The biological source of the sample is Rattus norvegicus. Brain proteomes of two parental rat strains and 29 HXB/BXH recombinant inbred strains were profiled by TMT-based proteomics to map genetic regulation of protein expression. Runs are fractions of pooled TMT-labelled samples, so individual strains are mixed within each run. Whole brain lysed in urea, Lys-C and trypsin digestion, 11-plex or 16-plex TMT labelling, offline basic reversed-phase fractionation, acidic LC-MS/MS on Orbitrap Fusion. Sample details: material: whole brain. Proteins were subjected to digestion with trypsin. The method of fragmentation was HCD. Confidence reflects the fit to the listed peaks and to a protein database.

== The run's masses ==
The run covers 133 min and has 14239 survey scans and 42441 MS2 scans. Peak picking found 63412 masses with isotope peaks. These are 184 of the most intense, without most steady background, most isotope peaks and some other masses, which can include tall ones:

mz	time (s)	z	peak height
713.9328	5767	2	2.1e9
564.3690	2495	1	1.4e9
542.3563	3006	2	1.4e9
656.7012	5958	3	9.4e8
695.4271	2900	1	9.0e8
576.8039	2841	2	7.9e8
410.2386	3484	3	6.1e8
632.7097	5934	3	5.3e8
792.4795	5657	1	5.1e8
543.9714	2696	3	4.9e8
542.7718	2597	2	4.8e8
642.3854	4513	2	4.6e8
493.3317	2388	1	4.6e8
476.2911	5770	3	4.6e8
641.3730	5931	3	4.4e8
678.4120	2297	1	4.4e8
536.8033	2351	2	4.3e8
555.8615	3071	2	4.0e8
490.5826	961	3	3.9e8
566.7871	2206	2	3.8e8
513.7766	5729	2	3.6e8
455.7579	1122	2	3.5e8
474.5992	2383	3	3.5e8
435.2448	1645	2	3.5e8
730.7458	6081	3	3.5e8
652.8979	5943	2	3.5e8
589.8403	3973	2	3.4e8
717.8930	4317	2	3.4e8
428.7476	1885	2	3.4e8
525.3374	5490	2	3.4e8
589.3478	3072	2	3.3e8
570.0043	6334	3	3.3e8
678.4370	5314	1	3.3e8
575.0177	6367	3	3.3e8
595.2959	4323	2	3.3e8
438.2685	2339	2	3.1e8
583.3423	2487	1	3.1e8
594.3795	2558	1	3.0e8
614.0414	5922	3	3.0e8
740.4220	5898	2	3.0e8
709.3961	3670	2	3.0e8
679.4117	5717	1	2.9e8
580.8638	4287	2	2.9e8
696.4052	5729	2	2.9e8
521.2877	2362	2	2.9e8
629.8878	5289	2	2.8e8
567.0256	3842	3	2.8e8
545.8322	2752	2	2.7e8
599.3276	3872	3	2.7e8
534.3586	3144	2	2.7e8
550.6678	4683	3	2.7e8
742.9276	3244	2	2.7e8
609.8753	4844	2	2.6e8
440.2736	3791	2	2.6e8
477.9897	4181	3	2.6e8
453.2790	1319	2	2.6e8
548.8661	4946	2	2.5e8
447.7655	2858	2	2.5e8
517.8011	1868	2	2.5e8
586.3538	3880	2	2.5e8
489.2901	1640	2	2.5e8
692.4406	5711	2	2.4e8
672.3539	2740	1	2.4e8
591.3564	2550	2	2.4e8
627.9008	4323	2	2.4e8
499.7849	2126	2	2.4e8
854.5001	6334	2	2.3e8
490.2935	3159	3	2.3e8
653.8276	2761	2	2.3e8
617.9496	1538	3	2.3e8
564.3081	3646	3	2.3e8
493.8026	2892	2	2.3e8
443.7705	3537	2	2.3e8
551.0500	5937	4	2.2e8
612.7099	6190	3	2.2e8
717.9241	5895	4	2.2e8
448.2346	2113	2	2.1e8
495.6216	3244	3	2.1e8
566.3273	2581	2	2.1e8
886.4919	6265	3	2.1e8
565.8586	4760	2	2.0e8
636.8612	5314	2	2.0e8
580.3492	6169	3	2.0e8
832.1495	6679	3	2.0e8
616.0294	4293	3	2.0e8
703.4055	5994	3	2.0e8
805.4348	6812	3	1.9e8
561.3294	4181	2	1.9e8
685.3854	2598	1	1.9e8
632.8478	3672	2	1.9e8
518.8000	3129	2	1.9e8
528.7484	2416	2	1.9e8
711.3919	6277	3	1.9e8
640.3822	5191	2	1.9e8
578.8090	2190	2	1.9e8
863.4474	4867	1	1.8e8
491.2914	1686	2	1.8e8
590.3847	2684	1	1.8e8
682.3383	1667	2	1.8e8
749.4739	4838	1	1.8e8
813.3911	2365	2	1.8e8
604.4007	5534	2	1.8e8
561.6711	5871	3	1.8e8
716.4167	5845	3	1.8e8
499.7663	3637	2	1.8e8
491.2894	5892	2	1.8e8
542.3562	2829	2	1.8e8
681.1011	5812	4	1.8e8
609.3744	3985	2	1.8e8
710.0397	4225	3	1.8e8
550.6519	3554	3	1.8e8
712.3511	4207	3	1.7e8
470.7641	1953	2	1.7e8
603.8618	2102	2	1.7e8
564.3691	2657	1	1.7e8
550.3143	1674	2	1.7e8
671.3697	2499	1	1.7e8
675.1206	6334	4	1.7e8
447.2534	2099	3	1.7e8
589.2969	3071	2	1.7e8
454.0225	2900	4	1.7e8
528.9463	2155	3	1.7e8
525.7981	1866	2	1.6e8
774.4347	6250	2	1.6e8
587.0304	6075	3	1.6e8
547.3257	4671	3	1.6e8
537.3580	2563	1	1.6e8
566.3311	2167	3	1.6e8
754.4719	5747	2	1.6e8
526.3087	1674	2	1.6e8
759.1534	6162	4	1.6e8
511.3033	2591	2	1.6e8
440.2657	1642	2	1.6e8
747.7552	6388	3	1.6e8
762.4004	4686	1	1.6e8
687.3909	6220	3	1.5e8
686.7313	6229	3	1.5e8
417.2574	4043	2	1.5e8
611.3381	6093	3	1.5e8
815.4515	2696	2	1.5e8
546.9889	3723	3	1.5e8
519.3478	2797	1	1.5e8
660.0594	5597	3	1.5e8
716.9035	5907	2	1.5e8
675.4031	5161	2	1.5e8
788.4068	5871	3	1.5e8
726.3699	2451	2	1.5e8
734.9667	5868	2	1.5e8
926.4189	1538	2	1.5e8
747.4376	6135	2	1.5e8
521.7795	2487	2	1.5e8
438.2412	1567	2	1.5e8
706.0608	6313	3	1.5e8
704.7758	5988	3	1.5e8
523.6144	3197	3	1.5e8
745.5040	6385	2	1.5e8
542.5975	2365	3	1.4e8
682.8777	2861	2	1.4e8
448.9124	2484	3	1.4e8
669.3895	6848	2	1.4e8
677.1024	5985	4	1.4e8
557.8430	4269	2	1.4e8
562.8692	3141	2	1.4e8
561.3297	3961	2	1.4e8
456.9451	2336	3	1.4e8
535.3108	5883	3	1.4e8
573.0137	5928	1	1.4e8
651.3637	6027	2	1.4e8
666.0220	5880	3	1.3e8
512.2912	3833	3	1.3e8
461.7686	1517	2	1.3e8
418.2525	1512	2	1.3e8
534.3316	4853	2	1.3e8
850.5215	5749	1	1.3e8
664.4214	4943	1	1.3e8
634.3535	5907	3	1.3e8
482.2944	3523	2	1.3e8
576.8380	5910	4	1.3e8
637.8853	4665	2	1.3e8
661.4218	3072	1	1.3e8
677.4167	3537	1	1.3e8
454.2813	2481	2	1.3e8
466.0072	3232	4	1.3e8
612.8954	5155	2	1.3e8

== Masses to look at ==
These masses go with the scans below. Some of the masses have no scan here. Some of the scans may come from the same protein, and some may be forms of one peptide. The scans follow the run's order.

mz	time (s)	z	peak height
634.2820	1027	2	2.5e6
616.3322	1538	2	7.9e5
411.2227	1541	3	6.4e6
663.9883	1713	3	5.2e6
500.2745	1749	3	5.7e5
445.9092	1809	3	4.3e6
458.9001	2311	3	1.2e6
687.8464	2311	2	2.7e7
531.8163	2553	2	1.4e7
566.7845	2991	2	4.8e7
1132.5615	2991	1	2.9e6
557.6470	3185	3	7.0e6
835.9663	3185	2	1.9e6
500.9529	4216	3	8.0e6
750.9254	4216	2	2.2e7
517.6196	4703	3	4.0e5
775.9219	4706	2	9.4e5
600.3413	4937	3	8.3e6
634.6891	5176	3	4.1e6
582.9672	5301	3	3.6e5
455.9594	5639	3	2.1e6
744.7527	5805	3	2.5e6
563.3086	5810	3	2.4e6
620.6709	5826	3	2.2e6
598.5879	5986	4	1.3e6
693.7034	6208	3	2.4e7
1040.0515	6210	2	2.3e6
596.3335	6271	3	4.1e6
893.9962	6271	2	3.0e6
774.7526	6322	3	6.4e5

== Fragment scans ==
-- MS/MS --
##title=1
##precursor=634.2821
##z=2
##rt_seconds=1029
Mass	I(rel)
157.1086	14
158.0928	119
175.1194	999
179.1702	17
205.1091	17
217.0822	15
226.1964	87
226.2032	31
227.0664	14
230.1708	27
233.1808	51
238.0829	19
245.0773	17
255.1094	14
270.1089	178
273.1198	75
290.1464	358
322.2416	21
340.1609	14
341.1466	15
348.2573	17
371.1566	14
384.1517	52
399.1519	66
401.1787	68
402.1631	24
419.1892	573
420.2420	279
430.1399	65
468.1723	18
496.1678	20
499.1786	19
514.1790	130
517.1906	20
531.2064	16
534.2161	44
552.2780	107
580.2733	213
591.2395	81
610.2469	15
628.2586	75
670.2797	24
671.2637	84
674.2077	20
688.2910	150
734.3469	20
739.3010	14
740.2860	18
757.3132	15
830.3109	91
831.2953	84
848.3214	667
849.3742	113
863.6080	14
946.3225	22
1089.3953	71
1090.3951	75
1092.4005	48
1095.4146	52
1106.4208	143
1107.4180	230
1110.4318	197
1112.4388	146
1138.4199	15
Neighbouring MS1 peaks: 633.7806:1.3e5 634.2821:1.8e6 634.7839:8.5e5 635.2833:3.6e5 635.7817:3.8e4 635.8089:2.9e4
Peak annotations:
y(1) 175.1194
y(7) 848.3214
y(3) 419.1892
y(2) 290.1464
b(1) 420.2420
b(2) 580.2733
PGD internal 270.1089
y(6) 688.2910
PGDED internal 514.1790
y(1)-NH3 158.0928
b(5) 849.3742
a(2) 552.2780
y(7)-H2O 830.3109
y(7)-NH3 831.2953
y(6)-NH3 671.2637
y(5) 591.2395
y(2)-NH3 273.1198
y(3)-H2O 401.1787
PGDE internal 399.1519
C(+57.02)PGD internal 430.1399
y(4) 534.2161
y(6)-H2O 670.2797
y(3)-NH3 402.1631
y(4)-NH3 517.1906
b(4) 734.3469
DE internal 245.0773
DE-CO internal 217.0822
y(1)-H2O 157.1086
DE-H2O internal 227.0664
Top candidate: (+304.21)-DC(+57.02)PGDEDR
Assignment confidence: very strong

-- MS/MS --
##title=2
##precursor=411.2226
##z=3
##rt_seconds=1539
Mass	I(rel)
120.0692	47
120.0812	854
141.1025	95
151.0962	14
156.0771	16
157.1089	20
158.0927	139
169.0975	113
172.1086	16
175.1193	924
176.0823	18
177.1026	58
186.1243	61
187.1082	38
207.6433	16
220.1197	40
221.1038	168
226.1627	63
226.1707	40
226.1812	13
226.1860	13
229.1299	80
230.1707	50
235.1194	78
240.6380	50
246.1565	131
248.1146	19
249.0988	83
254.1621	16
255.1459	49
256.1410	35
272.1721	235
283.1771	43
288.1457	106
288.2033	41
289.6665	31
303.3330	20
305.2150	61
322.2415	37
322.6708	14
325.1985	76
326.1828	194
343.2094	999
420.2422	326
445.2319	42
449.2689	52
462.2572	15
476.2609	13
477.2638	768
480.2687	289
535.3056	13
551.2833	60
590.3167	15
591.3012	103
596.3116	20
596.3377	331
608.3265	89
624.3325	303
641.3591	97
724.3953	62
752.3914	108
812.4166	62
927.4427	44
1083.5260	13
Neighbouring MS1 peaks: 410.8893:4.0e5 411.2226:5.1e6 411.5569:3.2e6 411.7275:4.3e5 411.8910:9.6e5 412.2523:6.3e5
Peak annotations:
y(3) 343.2094
y(1) 175.1193
immonium F 120.0812
b(2) 477.2638
a(3) 596.3377
b(1) 420.2422
b(3) 624.3325
y(4) 480.2687
y(3)-NH3 326.1828
y(1)-NH3 158.0927
y(2) 246.1565
PA internal 169.0975
b(4) 752.3914
y(5)-NH3 591.3012
PA-CO internal 141.1025
y(5) 608.3265
y(2)-NH3 229.1299
HP internal 235.1194
y(3)-H2O 325.1985
a(4) 724.3953
y(7) 812.4166
cleaved tag 305.2150
a(2) 449.2689
y(4)++ 240.6380
b(5)++ 445.2319
y(1)-H2O 157.1089
y(3)++ 172.1086
y(4)-H2O 462.2572
Top candidate: (+304.21)-DGFQHPAR
Assignment confidence: very strong

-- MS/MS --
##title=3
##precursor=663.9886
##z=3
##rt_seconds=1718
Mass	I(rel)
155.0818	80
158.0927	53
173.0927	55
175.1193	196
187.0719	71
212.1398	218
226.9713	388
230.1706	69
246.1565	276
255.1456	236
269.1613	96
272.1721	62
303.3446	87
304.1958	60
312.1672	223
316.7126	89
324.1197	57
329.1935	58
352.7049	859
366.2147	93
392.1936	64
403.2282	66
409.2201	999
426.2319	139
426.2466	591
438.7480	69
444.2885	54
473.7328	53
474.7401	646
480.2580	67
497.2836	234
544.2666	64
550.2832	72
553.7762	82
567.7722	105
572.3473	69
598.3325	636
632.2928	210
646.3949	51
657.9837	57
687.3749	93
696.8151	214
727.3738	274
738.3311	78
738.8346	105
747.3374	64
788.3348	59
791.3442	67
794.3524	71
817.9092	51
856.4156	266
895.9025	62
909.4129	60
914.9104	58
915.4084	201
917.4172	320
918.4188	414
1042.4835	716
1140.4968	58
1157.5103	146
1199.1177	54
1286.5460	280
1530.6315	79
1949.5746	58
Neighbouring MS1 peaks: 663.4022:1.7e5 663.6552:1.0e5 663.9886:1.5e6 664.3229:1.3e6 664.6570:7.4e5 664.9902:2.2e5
Peak annotations:
y(4)-NH3 409.2201
b(4)++ 352.7049
y(10) 1042.4835
b(6)++ 474.7401
y(6) 598.3325
y(4) 426.2466
y(12) 1286.5460
y(7) 727.3738
y(8) 856.4156
y(2)-NH3 255.1456
y(5) 497.2836
y(3)-NH3 312.1672
b(10)++ 696.8151
b(9)++ 632.2928
y(1) 175.1193
y(11) 1157.5103
b(8)++ 567.7722
b(11)-H2O++ isotope 738.8346
b(4)-NH3 687.3749
PG internal 155.0818
b(11)-H2O++ 738.3311
AD internal 187.0719
b(3)-NH3 572.3473
y(5)-NH3 480.2580
b(11)++ 747.3374
y(2) 272.1721
y(3) 329.1935
precursor-H2O+++ 657.9837
TA internal 173.0927
y(1)-NH3 158.0927
Top candidate: (+304.21)-RGADEDGEEETAPGPR
Assignment confidence: very strong

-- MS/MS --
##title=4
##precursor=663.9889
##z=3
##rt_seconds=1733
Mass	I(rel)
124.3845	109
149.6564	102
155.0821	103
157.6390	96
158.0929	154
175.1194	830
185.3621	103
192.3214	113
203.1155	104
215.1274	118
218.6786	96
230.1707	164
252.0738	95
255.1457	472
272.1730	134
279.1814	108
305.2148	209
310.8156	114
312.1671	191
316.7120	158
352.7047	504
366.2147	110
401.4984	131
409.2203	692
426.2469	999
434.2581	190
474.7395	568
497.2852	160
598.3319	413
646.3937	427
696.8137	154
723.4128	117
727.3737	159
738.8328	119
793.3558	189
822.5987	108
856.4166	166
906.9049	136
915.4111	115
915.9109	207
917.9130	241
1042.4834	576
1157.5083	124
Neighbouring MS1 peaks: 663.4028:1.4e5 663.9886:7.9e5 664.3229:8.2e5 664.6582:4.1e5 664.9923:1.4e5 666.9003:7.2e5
The same precursor as scan 3 and at about the same time. The peaks in common include that scan's y(2), y(4), y(5), y(6), y(7), y(8), y(10) and y(11).
Peak annotations:
y(4) 426.2469
y(1) 175.1194
y(4)-NH3 409.2203
y(10) 1042.4834
b(6)++ 474.7395
b(4)++ 352.7047
y(2)-NH3 255.1457
y(6) 598.3319
cleaved tag 305.2148
y(3)-NH3 312.1671
y(8) 856.4166
y(5) 497.2852
y(7) 727.3737
y(1)-NH3 158.0929
b(10)++ 696.8137
y(2) 272.1730
y(11) 1157.5083
PG internal 155.0821
Top candidate: (+304.21)-RGADEDGEEETAPGPR
Assignment confidence: very strong

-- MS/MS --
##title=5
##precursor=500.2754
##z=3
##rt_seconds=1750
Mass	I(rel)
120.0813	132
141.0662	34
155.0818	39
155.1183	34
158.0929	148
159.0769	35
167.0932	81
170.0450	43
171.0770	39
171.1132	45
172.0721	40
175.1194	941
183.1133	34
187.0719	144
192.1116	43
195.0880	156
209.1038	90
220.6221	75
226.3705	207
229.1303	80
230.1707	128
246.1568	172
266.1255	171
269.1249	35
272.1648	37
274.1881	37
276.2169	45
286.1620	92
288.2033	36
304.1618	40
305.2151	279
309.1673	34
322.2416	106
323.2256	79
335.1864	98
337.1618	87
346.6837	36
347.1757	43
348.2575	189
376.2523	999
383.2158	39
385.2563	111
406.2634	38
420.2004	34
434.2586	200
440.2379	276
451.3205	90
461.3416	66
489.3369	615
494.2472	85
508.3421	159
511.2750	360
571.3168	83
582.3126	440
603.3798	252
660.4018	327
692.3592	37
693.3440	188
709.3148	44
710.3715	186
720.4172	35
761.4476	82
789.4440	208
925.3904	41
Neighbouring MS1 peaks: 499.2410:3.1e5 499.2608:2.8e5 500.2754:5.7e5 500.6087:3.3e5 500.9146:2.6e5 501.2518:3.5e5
Peak annotations:
b(1) 376.2523
y(1) 175.1194
b(2) 489.3369
y(6) 582.3126
y(5) 511.2750
b(4) 660.4018
cleaved tag 305.2151
y(4) 440.2379
b(3) 603.3798
b(5) 789.4440
a(1) 348.2575
y(7)-NH3 693.3440
y(7) 710.3715
y(2) 246.1568
AGH internal 266.1255
GH internal 195.0880
y(1)-NH3 158.0929
GE internal 187.0719
HA internal 209.1038
AAGH internal 337.1618
y(5)-NH3 494.2472
a(5) 761.4476
GH-CO internal 167.0932
y(2)-NH3 229.1303
y(4)++ 220.6221
a(2) 461.3416
y(7)-NH3++ 347.1757
y(3)++ 192.1116
NG internal 172.0721
y(3) 383.2158
GE-CO internal 159.0769
Top candidate: (+304.21)-ALNGEQAAGHAR
Assignment confidence: very strong

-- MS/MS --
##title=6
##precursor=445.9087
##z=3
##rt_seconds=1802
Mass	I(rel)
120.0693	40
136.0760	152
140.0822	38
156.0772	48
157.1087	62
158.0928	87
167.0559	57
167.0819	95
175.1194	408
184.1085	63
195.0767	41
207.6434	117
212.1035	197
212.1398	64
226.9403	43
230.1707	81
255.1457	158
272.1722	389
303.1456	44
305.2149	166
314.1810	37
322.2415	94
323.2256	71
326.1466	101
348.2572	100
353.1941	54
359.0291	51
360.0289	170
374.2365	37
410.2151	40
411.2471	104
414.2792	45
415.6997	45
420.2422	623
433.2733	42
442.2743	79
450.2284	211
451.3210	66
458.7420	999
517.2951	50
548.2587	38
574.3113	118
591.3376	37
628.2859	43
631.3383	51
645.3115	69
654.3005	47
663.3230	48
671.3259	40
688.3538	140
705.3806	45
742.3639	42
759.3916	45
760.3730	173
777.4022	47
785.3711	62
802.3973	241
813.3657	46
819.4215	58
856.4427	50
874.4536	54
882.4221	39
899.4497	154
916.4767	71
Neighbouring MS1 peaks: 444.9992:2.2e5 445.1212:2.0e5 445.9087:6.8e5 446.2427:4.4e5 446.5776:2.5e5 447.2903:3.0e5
Peak annotations:
y(7)++ 458.7420
b(1) 420.2422
y(1) 175.1194
y(2) 272.1722
y(6)-NH3 802.3973
y(7)-NH3++ 450.2284
PN internal 212.1035
cleaved tag 305.2149
y(2)-NH3 255.1457
y(7)-NH3 899.4497
immonium Y 136.0760
y(5)-NH3 688.3538
y(4)-NH3 574.3113
y(3)-NH3 411.2471
PNN internal 326.1466
y(1)-NH3 158.0928
y(7) 916.4767
PNNYR internal 645.3115
PN-CO internal 184.1085
y(1)-H2O 157.1087
y(6) 819.4215
y(5)++ 353.1941
b(3) 631.3383
b(2) 517.2951
y(5) 705.3806
PNNYRP internal 742.3639
y(6)++ 410.2151
NNYR internal 548.2587
y(4) 591.3376
Top candidate: (+304.21)-DPNNYRPR
Assignment confidence: very strong

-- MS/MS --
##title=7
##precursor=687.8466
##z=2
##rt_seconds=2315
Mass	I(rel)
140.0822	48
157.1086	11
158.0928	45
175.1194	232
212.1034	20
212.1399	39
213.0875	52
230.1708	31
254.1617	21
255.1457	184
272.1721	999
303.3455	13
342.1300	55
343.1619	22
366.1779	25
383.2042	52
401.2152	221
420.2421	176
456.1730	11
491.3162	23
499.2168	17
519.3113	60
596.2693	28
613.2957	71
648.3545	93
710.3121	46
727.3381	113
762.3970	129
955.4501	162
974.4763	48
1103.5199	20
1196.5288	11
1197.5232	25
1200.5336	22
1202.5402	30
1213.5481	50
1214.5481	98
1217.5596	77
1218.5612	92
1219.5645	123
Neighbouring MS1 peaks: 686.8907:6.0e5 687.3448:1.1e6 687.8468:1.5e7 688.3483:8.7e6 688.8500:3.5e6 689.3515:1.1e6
Peak annotations:
y(2) 272.1721
y(1) 175.1194
y(3) 401.2152
y(2)-NH3 255.1457
b(1) 420.2421
y(8) 955.4501
b(4) 762.3970
y(6) 727.3381
b(3) 648.3545
y(5) 613.2957
b(2) 519.3113
PDE internal 342.1300
PD internal 213.0875
y(3)-H2O 383.2042
b(6) 974.4763
y(6)-NH3 710.3121
y(1)-NH3 158.0928
y(5)-NH3 596.2693
a(2) 491.3162
VEN internal 343.1619
y(2)-H2O 254.1617
b(7) 1103.5199
NP internal 212.1034
y(4)-NH3 499.2168
y(1)-H2O 157.1086
ENPD internal 456.1730
Top candidate: (+304.21)-DVENPDEPR
Assignment confidence: very strong

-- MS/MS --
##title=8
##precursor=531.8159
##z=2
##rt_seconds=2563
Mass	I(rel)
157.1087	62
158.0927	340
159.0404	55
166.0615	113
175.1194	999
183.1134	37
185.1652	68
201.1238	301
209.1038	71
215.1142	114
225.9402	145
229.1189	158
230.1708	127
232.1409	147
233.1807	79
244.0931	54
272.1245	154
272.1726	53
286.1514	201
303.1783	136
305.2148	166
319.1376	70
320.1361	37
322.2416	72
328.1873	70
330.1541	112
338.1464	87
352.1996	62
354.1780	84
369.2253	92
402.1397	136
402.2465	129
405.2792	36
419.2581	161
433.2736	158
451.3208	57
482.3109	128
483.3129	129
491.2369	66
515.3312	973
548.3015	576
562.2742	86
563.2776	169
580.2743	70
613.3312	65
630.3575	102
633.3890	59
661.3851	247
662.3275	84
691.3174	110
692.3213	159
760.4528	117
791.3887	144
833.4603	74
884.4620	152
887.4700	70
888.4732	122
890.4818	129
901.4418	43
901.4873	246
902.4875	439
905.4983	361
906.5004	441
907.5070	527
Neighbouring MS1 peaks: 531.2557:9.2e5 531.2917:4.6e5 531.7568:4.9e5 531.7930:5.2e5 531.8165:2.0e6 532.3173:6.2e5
Peak annotations:
y(1) 175.1194
y(5) 515.3312
b(2) 548.3015
y(1)-NH3 158.0927
DI-CO internal 201.1238
b(3) 661.3851
y(3)-NH3 286.1514
cleaved tag 305.2148
DI internal 229.1189
b(1) 433.2736
y(2) 232.1409
y(3) 303.1783
y(4) 402.2465
b(4) 760.4528
y(2)-NH3 215.1142
y(6) 630.3575
DIV internal 328.1873
y(6)-NH3 613.3312
y(1)-H2O 157.1087
a(3) 633.3890
a(1) 405.2792
Top candidate: (+304.21)-QDIVAGR
Assignment confidence: strong

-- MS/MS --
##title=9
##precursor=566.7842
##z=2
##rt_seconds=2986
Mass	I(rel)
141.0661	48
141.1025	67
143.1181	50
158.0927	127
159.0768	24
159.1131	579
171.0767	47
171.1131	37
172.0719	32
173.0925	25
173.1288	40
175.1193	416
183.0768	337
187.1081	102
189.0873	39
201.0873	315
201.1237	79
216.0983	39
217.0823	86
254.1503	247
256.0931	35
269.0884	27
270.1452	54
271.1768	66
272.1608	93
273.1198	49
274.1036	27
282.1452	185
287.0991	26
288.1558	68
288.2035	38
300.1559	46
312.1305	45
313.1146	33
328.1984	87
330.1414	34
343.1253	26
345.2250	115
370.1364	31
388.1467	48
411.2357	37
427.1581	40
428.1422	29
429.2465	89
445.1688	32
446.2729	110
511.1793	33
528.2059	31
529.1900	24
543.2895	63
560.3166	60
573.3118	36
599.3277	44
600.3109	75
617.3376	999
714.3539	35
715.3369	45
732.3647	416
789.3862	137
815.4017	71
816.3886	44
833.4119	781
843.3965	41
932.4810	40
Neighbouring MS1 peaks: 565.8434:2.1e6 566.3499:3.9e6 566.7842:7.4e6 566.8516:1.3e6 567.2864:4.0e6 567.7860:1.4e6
Peak annotations:
y(6) 617.3376
y(8) 833.4119
SV-CO internal 159.1131
y(1) 175.1193
y(7) 732.3647
b(2)-H2O 183.0768
b(2) 201.0873
b(3)-H2O 282.1452
y(1)-NH3 158.0927
y(3) 345.2250
y(4) 446.2729
SV internal 187.1081
a(3) 272.1608
y(4)-NH3 429.2465
y(3)-NH3 328.1984
TD internal 217.0823
VT internal 201.1237
y(6)-NH3 600.3109
y(8)-H2O 815.4017
SVT internal 288.1558
y(2)-NH3 271.1768
y(5)-NH3 543.2895
y(5) 560.3166
SVT-H2O internal 270.1452
GI-CO internal 143.1181
GNT internal 273.1198
TDGN internal 388.1467
TG-H2O internal 141.0661
b(3) 300.1559
y(7)-NH3 715.3369
y(6)-H2O 599.3277
y(8)-NH3 816.3886
VT-CO internal 173.1288
y(9) 932.4810
NT internal 216.0983
TD-CO internal 189.0873
y(2) 288.2035
GI internal 171.1131
TDG-H2O internal 256.0931
y(7)-H2O 714.3539
GNTG internal 330.1414
GN internal 172.0719
TDG internal 274.1036
DGN internal 287.0991
a(2) 173.0925
TG internal 159.0768
Top candidate: (+42.01)-ASVTDGNTGIR
Assignment confidence: very strong

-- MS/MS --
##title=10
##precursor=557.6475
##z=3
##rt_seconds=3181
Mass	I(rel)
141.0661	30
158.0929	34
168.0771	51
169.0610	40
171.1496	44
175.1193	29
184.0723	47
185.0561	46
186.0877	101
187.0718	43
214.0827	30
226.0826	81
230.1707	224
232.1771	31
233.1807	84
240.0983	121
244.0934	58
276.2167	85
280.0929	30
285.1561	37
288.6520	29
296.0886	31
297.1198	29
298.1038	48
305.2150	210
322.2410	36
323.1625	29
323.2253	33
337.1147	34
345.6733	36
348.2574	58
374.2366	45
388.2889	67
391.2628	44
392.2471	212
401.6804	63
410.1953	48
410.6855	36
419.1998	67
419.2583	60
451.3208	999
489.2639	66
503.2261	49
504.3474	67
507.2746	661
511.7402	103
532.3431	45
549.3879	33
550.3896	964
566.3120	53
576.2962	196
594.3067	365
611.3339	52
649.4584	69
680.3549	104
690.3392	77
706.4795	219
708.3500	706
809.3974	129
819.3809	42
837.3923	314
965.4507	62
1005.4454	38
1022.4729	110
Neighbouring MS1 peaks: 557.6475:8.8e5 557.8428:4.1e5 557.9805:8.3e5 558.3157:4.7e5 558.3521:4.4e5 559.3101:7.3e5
Peak annotations:
y(1) 451.3208
y(2) 550.3896
b(4) 708.3500
b(2) 507.2746
b(3) 594.3067
b(5) 837.3923
y(4) 706.4795
b(1) 392.2471
cleaved tag 305.2150
b(3)-H2O 576.2962
a(5) 809.3974
b(7) 1022.4729
a(4) 680.3549
QG internal 186.0877
NE-H2O internal 226.0826
b(4)-H2O 690.3392
y(3) 649.4584
b(2)-H2O 489.2639
b(6) 965.4507
NE internal 244.0934
a(3) 566.3120
b(5)-H2O 819.3809
b(7)-NH3 1005.4454
QGV internal 285.1561
QG-CO internal 158.0929
Top candidate: (+304.21)-SDSNEQGVVK(+304.21)
Assignment confidence: very strong

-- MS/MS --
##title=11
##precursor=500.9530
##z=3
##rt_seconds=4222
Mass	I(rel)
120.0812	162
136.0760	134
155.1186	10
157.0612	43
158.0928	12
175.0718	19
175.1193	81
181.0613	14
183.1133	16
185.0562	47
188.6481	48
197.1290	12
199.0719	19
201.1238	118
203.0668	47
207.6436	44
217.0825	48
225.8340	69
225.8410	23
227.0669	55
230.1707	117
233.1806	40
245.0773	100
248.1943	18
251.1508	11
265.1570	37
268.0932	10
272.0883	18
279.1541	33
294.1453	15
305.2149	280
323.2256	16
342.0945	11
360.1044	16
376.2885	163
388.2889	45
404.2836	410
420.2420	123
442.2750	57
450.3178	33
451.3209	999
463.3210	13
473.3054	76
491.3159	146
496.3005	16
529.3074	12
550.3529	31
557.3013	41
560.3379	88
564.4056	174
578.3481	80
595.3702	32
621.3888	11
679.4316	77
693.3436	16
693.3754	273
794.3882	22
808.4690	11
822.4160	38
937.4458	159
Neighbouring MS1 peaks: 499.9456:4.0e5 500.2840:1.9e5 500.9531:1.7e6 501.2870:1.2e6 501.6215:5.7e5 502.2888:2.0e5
Peak annotations:
y(1) 451.3209
b(1) 404.2836
cleaved tag 305.2149
b(4) 693.3754
y(2) 564.4056
a(1) 376.2885
b(6) 937.4458
b(2) 491.3159
DE internal 245.0773
b(3)-H2O 560.3379
b(3) 578.3481
y(3) 679.4316
b(2)-H2O 473.3054
DE-H2O internal 227.0669
DE-CO internal 217.0825
SD-H2O internal 185.0562
SD internal 203.0668
SS-H2O internal 157.0612
b(5) 822.4160
a(3) 550.3529
SS internal 175.0718
DED internal 360.1044
a(2) 463.3210
y(4) 808.4690
DED-H2O internal 342.0945
Top candidate: (+304.21)-VSSDEDLK(+304.21)
Assignment confidence: very strong

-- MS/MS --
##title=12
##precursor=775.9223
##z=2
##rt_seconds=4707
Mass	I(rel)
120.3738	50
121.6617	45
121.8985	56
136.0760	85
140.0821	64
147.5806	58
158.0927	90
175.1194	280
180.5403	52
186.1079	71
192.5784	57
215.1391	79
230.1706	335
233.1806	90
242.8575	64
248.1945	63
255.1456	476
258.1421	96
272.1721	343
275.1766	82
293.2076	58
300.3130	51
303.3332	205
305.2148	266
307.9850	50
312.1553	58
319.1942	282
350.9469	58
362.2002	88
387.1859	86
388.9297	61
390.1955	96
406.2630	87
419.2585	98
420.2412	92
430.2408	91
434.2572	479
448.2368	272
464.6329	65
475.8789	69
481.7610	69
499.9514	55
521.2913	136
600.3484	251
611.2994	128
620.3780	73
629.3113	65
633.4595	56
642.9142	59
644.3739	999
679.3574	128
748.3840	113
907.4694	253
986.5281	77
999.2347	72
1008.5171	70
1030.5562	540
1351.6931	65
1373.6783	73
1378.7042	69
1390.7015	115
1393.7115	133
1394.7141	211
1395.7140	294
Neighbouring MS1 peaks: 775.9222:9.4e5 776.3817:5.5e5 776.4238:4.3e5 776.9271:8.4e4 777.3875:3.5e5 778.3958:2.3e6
Peak annotations:
y(6) 644.3739
y(10) 1030.5562
y(2)-NH3 255.1456
y(2) 272.1721
y(1) 175.1194
cleaved tag 305.2148
b(6) 907.4694
b(2) 521.2913
b(4) 679.3574
y(4) 430.2408
y(1)-NH3 158.0927
b(1) 406.2630
DGTL internal 387.1859
b(7) 1008.5171
Top candidate: (+304.21)-TDGTLDTLGTPR
Assignment confidence: very strong

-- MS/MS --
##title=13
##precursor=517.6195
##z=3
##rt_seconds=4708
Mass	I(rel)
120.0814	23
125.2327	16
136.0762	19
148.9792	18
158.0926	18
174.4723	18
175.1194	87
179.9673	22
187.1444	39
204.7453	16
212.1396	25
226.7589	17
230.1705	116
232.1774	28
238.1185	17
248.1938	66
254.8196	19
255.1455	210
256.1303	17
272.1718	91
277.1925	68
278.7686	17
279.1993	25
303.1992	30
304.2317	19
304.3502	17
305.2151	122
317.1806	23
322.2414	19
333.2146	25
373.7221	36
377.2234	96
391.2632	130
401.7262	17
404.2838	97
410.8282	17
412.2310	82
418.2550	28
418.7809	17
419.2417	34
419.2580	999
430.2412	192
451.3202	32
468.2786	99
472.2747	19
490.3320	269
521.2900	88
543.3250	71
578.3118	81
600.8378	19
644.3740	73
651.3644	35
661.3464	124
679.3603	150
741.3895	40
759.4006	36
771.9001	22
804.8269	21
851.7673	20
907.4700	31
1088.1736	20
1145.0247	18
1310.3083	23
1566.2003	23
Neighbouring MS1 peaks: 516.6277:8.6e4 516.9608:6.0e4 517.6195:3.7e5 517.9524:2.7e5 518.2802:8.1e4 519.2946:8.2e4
The same neutral mass as scan 12, in a different charge state and at about the same time. Recurring here: scan 12's b(2), b(4), b(6), y(1), y(2), y(4) and y(6).
Peak annotations:
y(2)-NH3 255.1455
y(4) 430.2412
b(4) 679.3603
b(4)-H2O 661.3464
cleaved tag 305.2151
y(2) 272.1718
b(2) 521.2900
y(1) 175.1194
y(4)-H2O 412.2310
b(3) 578.3118
y(6) 644.3740
y(5) 543.3250
y(7)-H2O 741.3895
y(7) 759.4006
a(4) 651.3644
b(6) 907.4700
y(1)-NH3 158.0926
GTP-H2O internal 238.1185
GTP internal 256.1303
Top candidate: (+304.21)-TDGTLDTLGTPR
Assignment confidence: very strong

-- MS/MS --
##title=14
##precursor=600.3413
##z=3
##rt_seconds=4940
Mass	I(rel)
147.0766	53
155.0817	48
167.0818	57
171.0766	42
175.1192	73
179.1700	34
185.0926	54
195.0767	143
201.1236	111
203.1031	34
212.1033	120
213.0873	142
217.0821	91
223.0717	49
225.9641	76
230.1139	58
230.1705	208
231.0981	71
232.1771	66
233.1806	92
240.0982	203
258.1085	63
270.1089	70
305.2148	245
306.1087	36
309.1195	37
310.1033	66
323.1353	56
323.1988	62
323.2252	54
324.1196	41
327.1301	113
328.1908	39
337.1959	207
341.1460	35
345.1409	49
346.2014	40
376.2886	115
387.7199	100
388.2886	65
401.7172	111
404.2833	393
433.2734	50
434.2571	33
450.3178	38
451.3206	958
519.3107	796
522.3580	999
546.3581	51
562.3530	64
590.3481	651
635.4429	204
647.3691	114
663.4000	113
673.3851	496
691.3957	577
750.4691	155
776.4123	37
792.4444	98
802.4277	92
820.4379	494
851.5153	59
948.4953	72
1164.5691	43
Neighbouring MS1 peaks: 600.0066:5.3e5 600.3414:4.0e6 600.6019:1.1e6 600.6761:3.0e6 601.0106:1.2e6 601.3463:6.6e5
Peak annotations:
y(2) 522.3580
y(1) 451.3206
b(2) 519.3107
b(3) 590.3481
b(4) 691.3957
b(4)-H2O 673.3851
b(5) 820.4379
b(1) 404.2833
cleaved tag 305.2148
y(3) 635.4429
EQ-H2O internal 240.0982
y(4) 750.4691
TE-H2O internal 213.0873
QT-H2O internal 212.1033
a(1) 376.2886
QTD-H2O internal 327.1301
a(4) 663.4000
a(5) 792.4444
b(5)-H2O 802.4277
TD internal 217.0821
b(6) 948.4953
TE internal 231.0981
a(3) 562.3530
EQ internal 258.1085
y(5) 851.5153
QT internal 230.1139
QTD internal 345.1409
b(8) 1164.5691
TE-CO internal 203.1031
Top candidate: (+304.21)-VDATEQTDLAK(+304.21)
Assignment confidence: very strong

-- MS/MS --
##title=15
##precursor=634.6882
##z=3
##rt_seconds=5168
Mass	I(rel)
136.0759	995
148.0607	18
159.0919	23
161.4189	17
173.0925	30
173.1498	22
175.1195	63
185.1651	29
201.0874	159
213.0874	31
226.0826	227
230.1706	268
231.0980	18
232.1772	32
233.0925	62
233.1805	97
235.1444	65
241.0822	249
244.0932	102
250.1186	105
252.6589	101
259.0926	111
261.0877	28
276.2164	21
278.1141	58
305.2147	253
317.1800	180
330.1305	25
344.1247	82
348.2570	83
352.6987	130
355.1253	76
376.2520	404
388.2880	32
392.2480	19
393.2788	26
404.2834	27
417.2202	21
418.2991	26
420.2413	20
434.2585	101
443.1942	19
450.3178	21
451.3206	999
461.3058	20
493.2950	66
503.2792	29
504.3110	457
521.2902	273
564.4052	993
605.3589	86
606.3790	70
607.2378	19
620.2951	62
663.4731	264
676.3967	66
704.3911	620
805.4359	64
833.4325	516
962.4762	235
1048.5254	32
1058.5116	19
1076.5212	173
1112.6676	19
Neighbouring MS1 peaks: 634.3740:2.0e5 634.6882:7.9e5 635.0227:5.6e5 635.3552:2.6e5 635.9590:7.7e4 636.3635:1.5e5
Peak annotations:
y(1) 451.3206
immonium Y 136.0759
y(2) 564.4052
b(4) 704.3911
b(5) 833.4325
b(2) 504.3110
b(1) 376.2520
y(3) 663.4731
cleaved tag 305.2147
EE-H2O internal 241.0822
b(6) 962.4762
EN-H2O internal 226.0826
b(7) 1076.5212
EA internal 201.0874
EE internal 259.0926
NY-CO internal 250.1186
EN internal 244.0932
a(3) 605.3589
a(1) 348.2570
a(4) 676.3967
a(5) 805.4359
NY internal 278.1141
a(7) 1048.5254
EA-CO internal 173.0925
EAE internal 330.1305
b(7)-H2O 1058.5116
EE-CO internal 231.0980
Top candidate: (+304.21)-AQEAEENYVIK(+304.21)
Assignment confidence: very strong

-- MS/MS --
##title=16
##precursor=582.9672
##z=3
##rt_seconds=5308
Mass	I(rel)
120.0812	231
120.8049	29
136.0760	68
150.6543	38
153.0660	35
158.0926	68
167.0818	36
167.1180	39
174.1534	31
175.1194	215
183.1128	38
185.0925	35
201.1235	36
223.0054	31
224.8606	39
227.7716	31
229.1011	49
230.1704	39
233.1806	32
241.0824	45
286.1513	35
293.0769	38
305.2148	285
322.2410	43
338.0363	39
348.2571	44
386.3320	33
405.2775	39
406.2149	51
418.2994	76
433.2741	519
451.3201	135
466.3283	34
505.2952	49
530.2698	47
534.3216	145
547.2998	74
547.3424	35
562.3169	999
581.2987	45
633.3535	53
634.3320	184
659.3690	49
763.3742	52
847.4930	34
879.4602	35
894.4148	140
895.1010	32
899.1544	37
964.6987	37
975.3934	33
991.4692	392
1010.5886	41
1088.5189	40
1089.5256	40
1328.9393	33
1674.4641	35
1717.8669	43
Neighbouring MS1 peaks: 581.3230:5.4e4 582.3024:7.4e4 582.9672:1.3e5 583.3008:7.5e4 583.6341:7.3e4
Peak annotations:
b(2) 562.3169
b(1) 433.2741
y(8) 991.4692
cleaved tag 305.2148
immonium F 120.0812
y(1) 175.1194
y(5) 634.3320
a(2) 534.3216
y(7) 894.4148
y(4) 547.2998
y(1)-NH3 158.0926
y(6) 763.3742
PM internal 229.1011
b(3) 659.3690
y(4)-NH3 530.2698
y(9) isotope 1089.5256
y(9) 1088.5189
a(1) 405.2775
SP-H2O internal 167.0818
y(2)-NH3 286.1513
SP internal 185.0925
Top candidate: (+304.21)-QEPPPMESPFQR
Assignment confidence: very strong

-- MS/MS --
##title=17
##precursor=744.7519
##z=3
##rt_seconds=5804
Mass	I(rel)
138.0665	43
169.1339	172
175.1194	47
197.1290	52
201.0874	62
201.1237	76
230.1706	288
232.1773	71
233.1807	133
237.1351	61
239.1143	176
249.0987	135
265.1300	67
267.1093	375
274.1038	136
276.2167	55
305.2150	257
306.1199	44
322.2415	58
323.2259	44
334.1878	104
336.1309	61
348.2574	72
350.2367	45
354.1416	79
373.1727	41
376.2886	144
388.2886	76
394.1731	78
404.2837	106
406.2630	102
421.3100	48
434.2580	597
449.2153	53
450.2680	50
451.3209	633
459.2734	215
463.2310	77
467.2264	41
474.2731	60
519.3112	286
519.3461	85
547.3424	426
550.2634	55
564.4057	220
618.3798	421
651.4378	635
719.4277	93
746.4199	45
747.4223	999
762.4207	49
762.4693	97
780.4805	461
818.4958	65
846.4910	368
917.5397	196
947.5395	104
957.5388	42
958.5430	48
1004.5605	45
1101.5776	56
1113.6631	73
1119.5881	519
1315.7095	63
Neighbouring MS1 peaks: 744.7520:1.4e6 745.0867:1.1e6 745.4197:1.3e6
Peak annotations:
b(4) 747.4223
y(3) 651.4378
y(1) 451.3209
b(1) 434.2580
b(8) 1119.5881
y(4) 780.4805
b(2) 547.3424
b(3) 618.3798
HE internal 267.1093
b(5) 846.4910
cleaved tag 305.2150
y(2) 564.4057
y(5)++ 459.2734
y(5) 917.5397
HE-CO internal 239.1143
PV-CO internal 169.1339
TGD internal 274.1038
HE-H2O internal 249.0987
PVH internal 334.1878
b(6) 947.5395
a(1) 406.2630
y(4)-H2O 762.4693
a(4) 719.4277
a(2) 519.3461
HES internal 354.1416
PVHE internal 463.2310
VT internal 201.1237
y(7) 1113.6631
a(5) 818.4958
b(10) 1315.7095
AE internal 201.0874
HES-H2O internal 336.1309
VH internal 237.1351
b(8)-H2O 1101.5776
PVHES internal 550.2634
DPVH internal 449.2153
PV internal 197.1290
y(5)-H2O++ 450.2680
b(7) 1004.5605
VTGD internal 373.1727
HESL internal 467.2264
Top candidate: (+304.21)-EIAEVTGDPVHESLK(+304.21)
Assignment confidence: very strong

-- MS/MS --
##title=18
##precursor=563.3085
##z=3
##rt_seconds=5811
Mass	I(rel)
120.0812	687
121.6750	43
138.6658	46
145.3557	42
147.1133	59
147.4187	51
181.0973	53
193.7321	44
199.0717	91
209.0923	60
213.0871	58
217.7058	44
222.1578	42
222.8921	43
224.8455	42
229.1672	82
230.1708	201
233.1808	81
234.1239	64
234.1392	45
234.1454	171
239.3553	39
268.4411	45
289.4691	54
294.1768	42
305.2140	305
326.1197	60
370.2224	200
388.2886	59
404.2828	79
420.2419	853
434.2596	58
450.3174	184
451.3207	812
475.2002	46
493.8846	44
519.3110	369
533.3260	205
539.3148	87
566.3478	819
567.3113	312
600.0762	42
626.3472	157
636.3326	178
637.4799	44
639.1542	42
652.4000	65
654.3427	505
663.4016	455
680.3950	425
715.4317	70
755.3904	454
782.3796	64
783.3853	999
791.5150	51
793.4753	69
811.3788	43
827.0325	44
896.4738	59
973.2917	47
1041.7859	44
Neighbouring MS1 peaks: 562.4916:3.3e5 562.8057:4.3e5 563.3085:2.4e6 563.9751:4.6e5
Peak annotations:
b(4) 783.3853
b(1) 420.2419
y(2) 566.3478
y(1) 451.3207
immonium F 120.0812
b(3) 654.3427
y(3) 663.4016
a(4) 755.3904
b(2) 567.3113
cleaved tag 305.2140
b(3)-H2O 636.3326
a(3) 626.3472
a(2) 539.3148
b(5) 896.4738
PD internal 213.0871
Top candidate: (+304.21)-DFSELEPDK(+304.21)
Assignment confidence: very strong

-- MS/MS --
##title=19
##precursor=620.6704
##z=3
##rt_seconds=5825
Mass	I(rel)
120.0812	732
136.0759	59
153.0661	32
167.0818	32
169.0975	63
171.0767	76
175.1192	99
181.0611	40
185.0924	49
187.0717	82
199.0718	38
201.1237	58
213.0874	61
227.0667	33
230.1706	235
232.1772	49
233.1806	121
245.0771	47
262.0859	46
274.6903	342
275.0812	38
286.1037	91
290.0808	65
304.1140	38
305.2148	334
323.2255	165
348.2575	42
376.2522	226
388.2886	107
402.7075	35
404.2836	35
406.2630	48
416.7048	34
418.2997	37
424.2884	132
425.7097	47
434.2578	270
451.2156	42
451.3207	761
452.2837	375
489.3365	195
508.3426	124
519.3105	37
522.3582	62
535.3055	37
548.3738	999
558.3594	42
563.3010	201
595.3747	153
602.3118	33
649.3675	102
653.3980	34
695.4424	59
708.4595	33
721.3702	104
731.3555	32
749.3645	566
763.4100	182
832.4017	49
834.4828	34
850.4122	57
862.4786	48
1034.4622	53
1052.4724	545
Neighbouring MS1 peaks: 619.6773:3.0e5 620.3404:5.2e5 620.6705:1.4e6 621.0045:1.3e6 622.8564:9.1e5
Peak annotations:
y(2) 548.3738
y(1) 451.3207
immonium F 120.0812
b(4) 749.3645
b(7) 1052.4724
y(2)++ 274.6903
cleaved tag 305.2148
b(1) 434.2578
b(2) 563.3010
a(4) 721.3702
TSD-H2O internal 286.1037
EG internal 187.0717
y(3) 695.4424
b(5) 850.4122
b(7)-H2O 1034.4622
b(5)-H2O 832.4017
a(1) 406.2630
TSD internal 304.1140
a(2) 535.3055
b(3)-H2O 602.3118
b(4)-H2O 731.3555
Top candidate: (+304.21)-EEGETSDLFPK(+304.21)
Assignment confidence: very strong

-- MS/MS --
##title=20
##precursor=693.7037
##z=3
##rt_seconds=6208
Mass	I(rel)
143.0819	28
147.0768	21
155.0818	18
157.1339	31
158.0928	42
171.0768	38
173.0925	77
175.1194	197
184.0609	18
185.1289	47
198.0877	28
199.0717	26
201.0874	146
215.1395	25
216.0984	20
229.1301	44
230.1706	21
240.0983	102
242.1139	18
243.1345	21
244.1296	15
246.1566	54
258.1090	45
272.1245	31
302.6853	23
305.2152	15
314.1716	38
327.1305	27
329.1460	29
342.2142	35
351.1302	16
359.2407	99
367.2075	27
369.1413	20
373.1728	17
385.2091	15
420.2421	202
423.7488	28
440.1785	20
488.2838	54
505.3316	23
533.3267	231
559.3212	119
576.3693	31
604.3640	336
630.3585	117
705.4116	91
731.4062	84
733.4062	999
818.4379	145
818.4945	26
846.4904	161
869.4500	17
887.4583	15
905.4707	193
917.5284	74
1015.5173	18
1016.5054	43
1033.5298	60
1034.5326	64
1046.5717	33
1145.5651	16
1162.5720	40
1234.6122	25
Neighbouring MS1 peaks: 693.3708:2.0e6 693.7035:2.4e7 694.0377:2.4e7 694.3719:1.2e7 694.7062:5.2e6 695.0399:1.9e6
Peak annotations:
b(4) 733.4062
b(3) 604.3640
b(2) 533.3267
b(1) 420.2421
y(1) 175.1194
y(9) 905.4707
b(5) 846.4904
AE internal 201.0874
y(8) 818.4379
y(5) 559.3212
y(6) 630.3585
EQ-H2O internal 240.0983
y(3) 359.2407
a(4) 705.4116
y(7) 731.4062
TA internal 173.0925
b(6) 917.5284
y(10) isotope 1034.5326
y(10) 1033.5298
y(2) 246.1566
y(4) 488.2838
LA internal 185.1289
EQ internal 258.1090
y(2)-NH3 229.1301
y(10)-NH3 1016.5054
y(1)-NH3 158.0928
y(11) 1162.5720
LAE internal 314.1716
y(3)-NH3 342.2142
b(7) 1046.5717
LA-CO internal 157.1339
AAE internal 272.1245
a(3) 576.3693
AEQ internal 329.1460
AA internal 143.0819
QS-H2O internal 198.0877
a(5) 818.4945
EL-CO internal 215.1395
a(2) 505.3316
EL internal 243.1345
QS internal 216.0984
TA-H2O internal 155.0818
y(10)-H2O 1015.5173
TAAE internal 373.1728
y(9)-H2O 887.4583
TAA internal 244.1296
AELA internal 385.2091
cleaved tag 305.2152
Top candidate: (+304.21)-DLAELAEQSSTAAELAR
Assignment confidence: very strong

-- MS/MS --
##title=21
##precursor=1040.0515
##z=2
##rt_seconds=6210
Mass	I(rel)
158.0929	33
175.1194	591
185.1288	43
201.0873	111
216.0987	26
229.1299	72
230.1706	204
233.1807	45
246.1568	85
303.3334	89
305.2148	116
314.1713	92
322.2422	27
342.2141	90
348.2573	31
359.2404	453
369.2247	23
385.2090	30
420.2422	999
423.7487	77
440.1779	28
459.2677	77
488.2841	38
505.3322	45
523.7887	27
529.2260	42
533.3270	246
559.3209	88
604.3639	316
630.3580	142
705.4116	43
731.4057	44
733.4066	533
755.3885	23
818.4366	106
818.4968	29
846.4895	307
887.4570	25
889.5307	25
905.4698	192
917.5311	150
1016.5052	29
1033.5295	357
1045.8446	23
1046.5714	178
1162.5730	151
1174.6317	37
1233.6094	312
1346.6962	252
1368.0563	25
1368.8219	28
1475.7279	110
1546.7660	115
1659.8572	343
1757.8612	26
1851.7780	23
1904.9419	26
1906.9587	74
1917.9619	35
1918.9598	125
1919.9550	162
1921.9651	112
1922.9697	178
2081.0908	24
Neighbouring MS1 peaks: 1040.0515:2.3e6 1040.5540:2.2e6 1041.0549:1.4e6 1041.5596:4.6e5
The same neutral mass as scan 20, in a different charge state and at about the same time. The peaks in common include that scan's y(4), y(5), y(6), y(7), y(8), y(9), y(10) and y(11).
Peak annotations:
b(1) 420.2422
y(1) 175.1194
b(4) 733.4066
y(3) 359.2404
y(10) 1033.5295
y(16) 1659.8572
b(3) 604.3639
y(12) 1233.6094
b(5) 846.4895
y(13) 1346.6962
b(2) 533.3270
y(9) 905.4698
b(7) 1046.5714
y(11) 1162.5730
b(6) 917.5311
y(6) 630.3580
cleaved tag 305.2148
y(15) 1546.7660
AE internal 201.0873
y(14) 1475.7279
y(8) 818.4366
LAE internal 314.1713
y(3)-NH3 342.2141
y(5) 559.3209
y(2) 246.1568
y(2)-NH3 229.1299
a(2) 505.3322
y(7) 731.4057
LA internal 185.1288
a(4) 705.4116
y(4) 488.2841
b(8) 1174.6317
y(1)-NH3 158.0929
AELA internal 385.2090
y(10)-NH3 1016.5052
a(5) 818.4968
QS internal 216.0987
a(6) 889.5307
y(9)-H2O 887.4570
Top candidate: (+304.21)-DLAELAEQSSTAAELAR
Assignment confidence: very strong

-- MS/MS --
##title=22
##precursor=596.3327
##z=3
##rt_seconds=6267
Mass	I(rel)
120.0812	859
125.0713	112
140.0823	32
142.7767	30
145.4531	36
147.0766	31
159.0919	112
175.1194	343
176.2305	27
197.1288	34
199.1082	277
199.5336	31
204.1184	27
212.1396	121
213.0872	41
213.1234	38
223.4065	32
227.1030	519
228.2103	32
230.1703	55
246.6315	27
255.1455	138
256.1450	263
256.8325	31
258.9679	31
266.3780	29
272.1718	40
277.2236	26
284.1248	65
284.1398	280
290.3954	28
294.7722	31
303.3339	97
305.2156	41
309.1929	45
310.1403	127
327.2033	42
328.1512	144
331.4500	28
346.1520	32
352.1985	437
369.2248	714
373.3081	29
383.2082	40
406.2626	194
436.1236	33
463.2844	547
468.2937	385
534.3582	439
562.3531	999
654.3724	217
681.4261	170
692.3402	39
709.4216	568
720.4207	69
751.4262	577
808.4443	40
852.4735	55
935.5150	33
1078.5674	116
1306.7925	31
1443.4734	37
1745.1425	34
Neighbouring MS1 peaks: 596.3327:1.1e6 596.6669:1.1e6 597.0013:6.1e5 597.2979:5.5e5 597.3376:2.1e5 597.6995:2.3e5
Peak annotations:
b(3) 562.3531
immonium F 120.0812
y(3) 369.2248
y(6) 751.4262
b(4) 709.4216
b(2) 463.2844
PE internal 227.1030
a(3) 534.3582
y(3)-NH3 352.1985
y(4) 468.2937
y(1) 175.1194
PW internal 284.1398
TP internal 199.1082
PW-CO internal 256.1450
y(5) 654.3724
b(1) 406.2626
a(4) 681.4261
PET internal 328.1512
y(2)-NH3 255.1455
PET-H2O internal 310.1403
y(9) 1078.5674
immonium W 159.0919
y(7) 852.4735
cleaved tag 305.2156
y(2) 272.1718
PWV internal 383.2082
VP internal 197.1288
b(6) 935.5150
Top candidate: (+304.21)-TGVFPETPWVPPR
Assignment confidence: very strong

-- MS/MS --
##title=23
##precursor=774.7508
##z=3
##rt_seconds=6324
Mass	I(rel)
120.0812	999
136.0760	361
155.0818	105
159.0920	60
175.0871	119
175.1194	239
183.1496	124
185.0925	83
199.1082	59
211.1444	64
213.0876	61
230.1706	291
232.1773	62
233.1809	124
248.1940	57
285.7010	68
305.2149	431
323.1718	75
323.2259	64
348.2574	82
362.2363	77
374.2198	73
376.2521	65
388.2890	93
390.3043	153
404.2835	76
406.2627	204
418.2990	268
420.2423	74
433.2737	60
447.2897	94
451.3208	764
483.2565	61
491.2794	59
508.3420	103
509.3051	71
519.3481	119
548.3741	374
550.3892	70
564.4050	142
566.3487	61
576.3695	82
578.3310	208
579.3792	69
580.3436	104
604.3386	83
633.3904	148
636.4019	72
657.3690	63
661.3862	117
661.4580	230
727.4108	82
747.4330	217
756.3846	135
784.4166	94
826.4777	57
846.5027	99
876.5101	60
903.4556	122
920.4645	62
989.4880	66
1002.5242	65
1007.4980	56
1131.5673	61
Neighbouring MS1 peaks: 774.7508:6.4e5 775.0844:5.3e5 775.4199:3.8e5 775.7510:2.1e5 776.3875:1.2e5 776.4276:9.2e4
Peak annotations:
immonium F 120.0812
y(1) 451.3208
cleaved tag 305.2149
immonium Y 136.0760
y(3) 661.4580
b(4) 747.4330
b(1) 406.2627
b(3) 633.3904
y(2) 564.4050
b(2) 519.3481
b(5) 846.5027
Top candidate: (+304.21)-TLNNVFDEC(+57.02)YTPLK(+304.21)
Assignment confidence: strong

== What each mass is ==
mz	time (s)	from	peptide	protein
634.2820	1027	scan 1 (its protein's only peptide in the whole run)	(+304.21)-DC(+57.02)PGDEDR	Ccdc22 (rests on one peptide)
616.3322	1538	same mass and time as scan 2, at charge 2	(+304.21)-DGFQHPAR	Ccar1
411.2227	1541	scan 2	(+304.21)-DGFQHPAR	Ccar1
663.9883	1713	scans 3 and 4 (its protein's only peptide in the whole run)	(+304.21)-RGADEDGEEETAPGPR	Ttyh3 (rests on one peptide)
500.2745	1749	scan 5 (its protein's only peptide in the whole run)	(+304.21)-ALNGEQAAGHAR	Sipa1 (rests on one peptide)
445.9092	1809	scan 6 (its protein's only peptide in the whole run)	(+304.21)-DPNNYRPR	Abce1 (rests on one peptide)
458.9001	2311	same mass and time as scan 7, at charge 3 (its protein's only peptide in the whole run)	(+304.21)-DVENPDEPR	Rab3gap2 (rests on one peptide)
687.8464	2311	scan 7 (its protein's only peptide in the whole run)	(+304.21)-DVENPDEPR	Rab3gap2 (rests on one peptide)
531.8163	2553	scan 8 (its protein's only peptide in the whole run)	(+304.21)-QDIVAGR	Epb41 (rests on one peptide)
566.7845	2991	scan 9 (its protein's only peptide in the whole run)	(+42.01)-ASVTDGNTGIR	Rab3b (rests on one peptide)
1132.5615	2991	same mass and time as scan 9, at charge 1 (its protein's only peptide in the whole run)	(+42.01)-ASVTDGNTGIR	Rab3b (rests on one peptide)
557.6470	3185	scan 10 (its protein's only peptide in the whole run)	(+304.21)-SDSNEQGVVK(+304.21)	Tmx4 (rests on one peptide)
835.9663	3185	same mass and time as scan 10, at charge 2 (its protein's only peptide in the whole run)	(+304.21)-SDSNEQGVVK(+304.21)	Tmx4 (rests on one peptide)
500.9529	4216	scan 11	(+304.21)-VSSDEDLK(+304.21)	Snx5
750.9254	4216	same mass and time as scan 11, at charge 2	(+304.21)-VSSDEDLK(+304.21)	Snx5
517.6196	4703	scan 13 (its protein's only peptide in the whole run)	(+304.21)-TDGTLDTLGTPR	Aftph (rests on one peptide)
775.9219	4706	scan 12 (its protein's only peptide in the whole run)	(+304.21)-TDGTLDTLGTPR	Aftph (rests on one peptide)
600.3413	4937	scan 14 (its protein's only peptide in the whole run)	(+304.21)-VDATEQTDLAK(+304.21)	Pdia4 (rests on one peptide)
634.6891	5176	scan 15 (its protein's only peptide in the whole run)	(+304.21)-AQEAEENYVIK(+304.21)	Evi5l (rests on one peptide)
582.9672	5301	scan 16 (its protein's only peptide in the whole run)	(+304.21)-QEPPPMESPFQR	Trpv2 (rests on one peptide)
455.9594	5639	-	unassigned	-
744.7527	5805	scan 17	(+304.21)-EIAEVTGDPVHESLK(+304.21)	Mlycd
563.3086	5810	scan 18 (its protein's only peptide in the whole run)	(+304.21)-DFSELEPDK(+304.21)	Pygl (rests on one peptide)
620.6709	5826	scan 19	(+304.21)-EEGETSDLFPK(+304.21)	Akap9
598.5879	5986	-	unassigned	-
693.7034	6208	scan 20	(+304.21)-DLAELAEQSSTAAELAR	Mpp2
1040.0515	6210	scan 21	(+304.21)-DLAELAEQSSTAAELAR	Mpp2
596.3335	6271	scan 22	(+304.21)-TGVFPETPWVPPR	Agpat4
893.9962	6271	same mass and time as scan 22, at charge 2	(+304.21)-TGVFPETPWVPPR	Agpat4
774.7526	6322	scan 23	(+304.21)-TLNNVFDEC(+57.02)YTPLK(+304.21)	Akap9

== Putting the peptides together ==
- Scans 19 and 23: 2 peptides of A-kinase anchoring protein 9 (Akap9, A0A0G2K548). These scans cover residues 1169-1182 and 2874-2884 of its 3847 residues.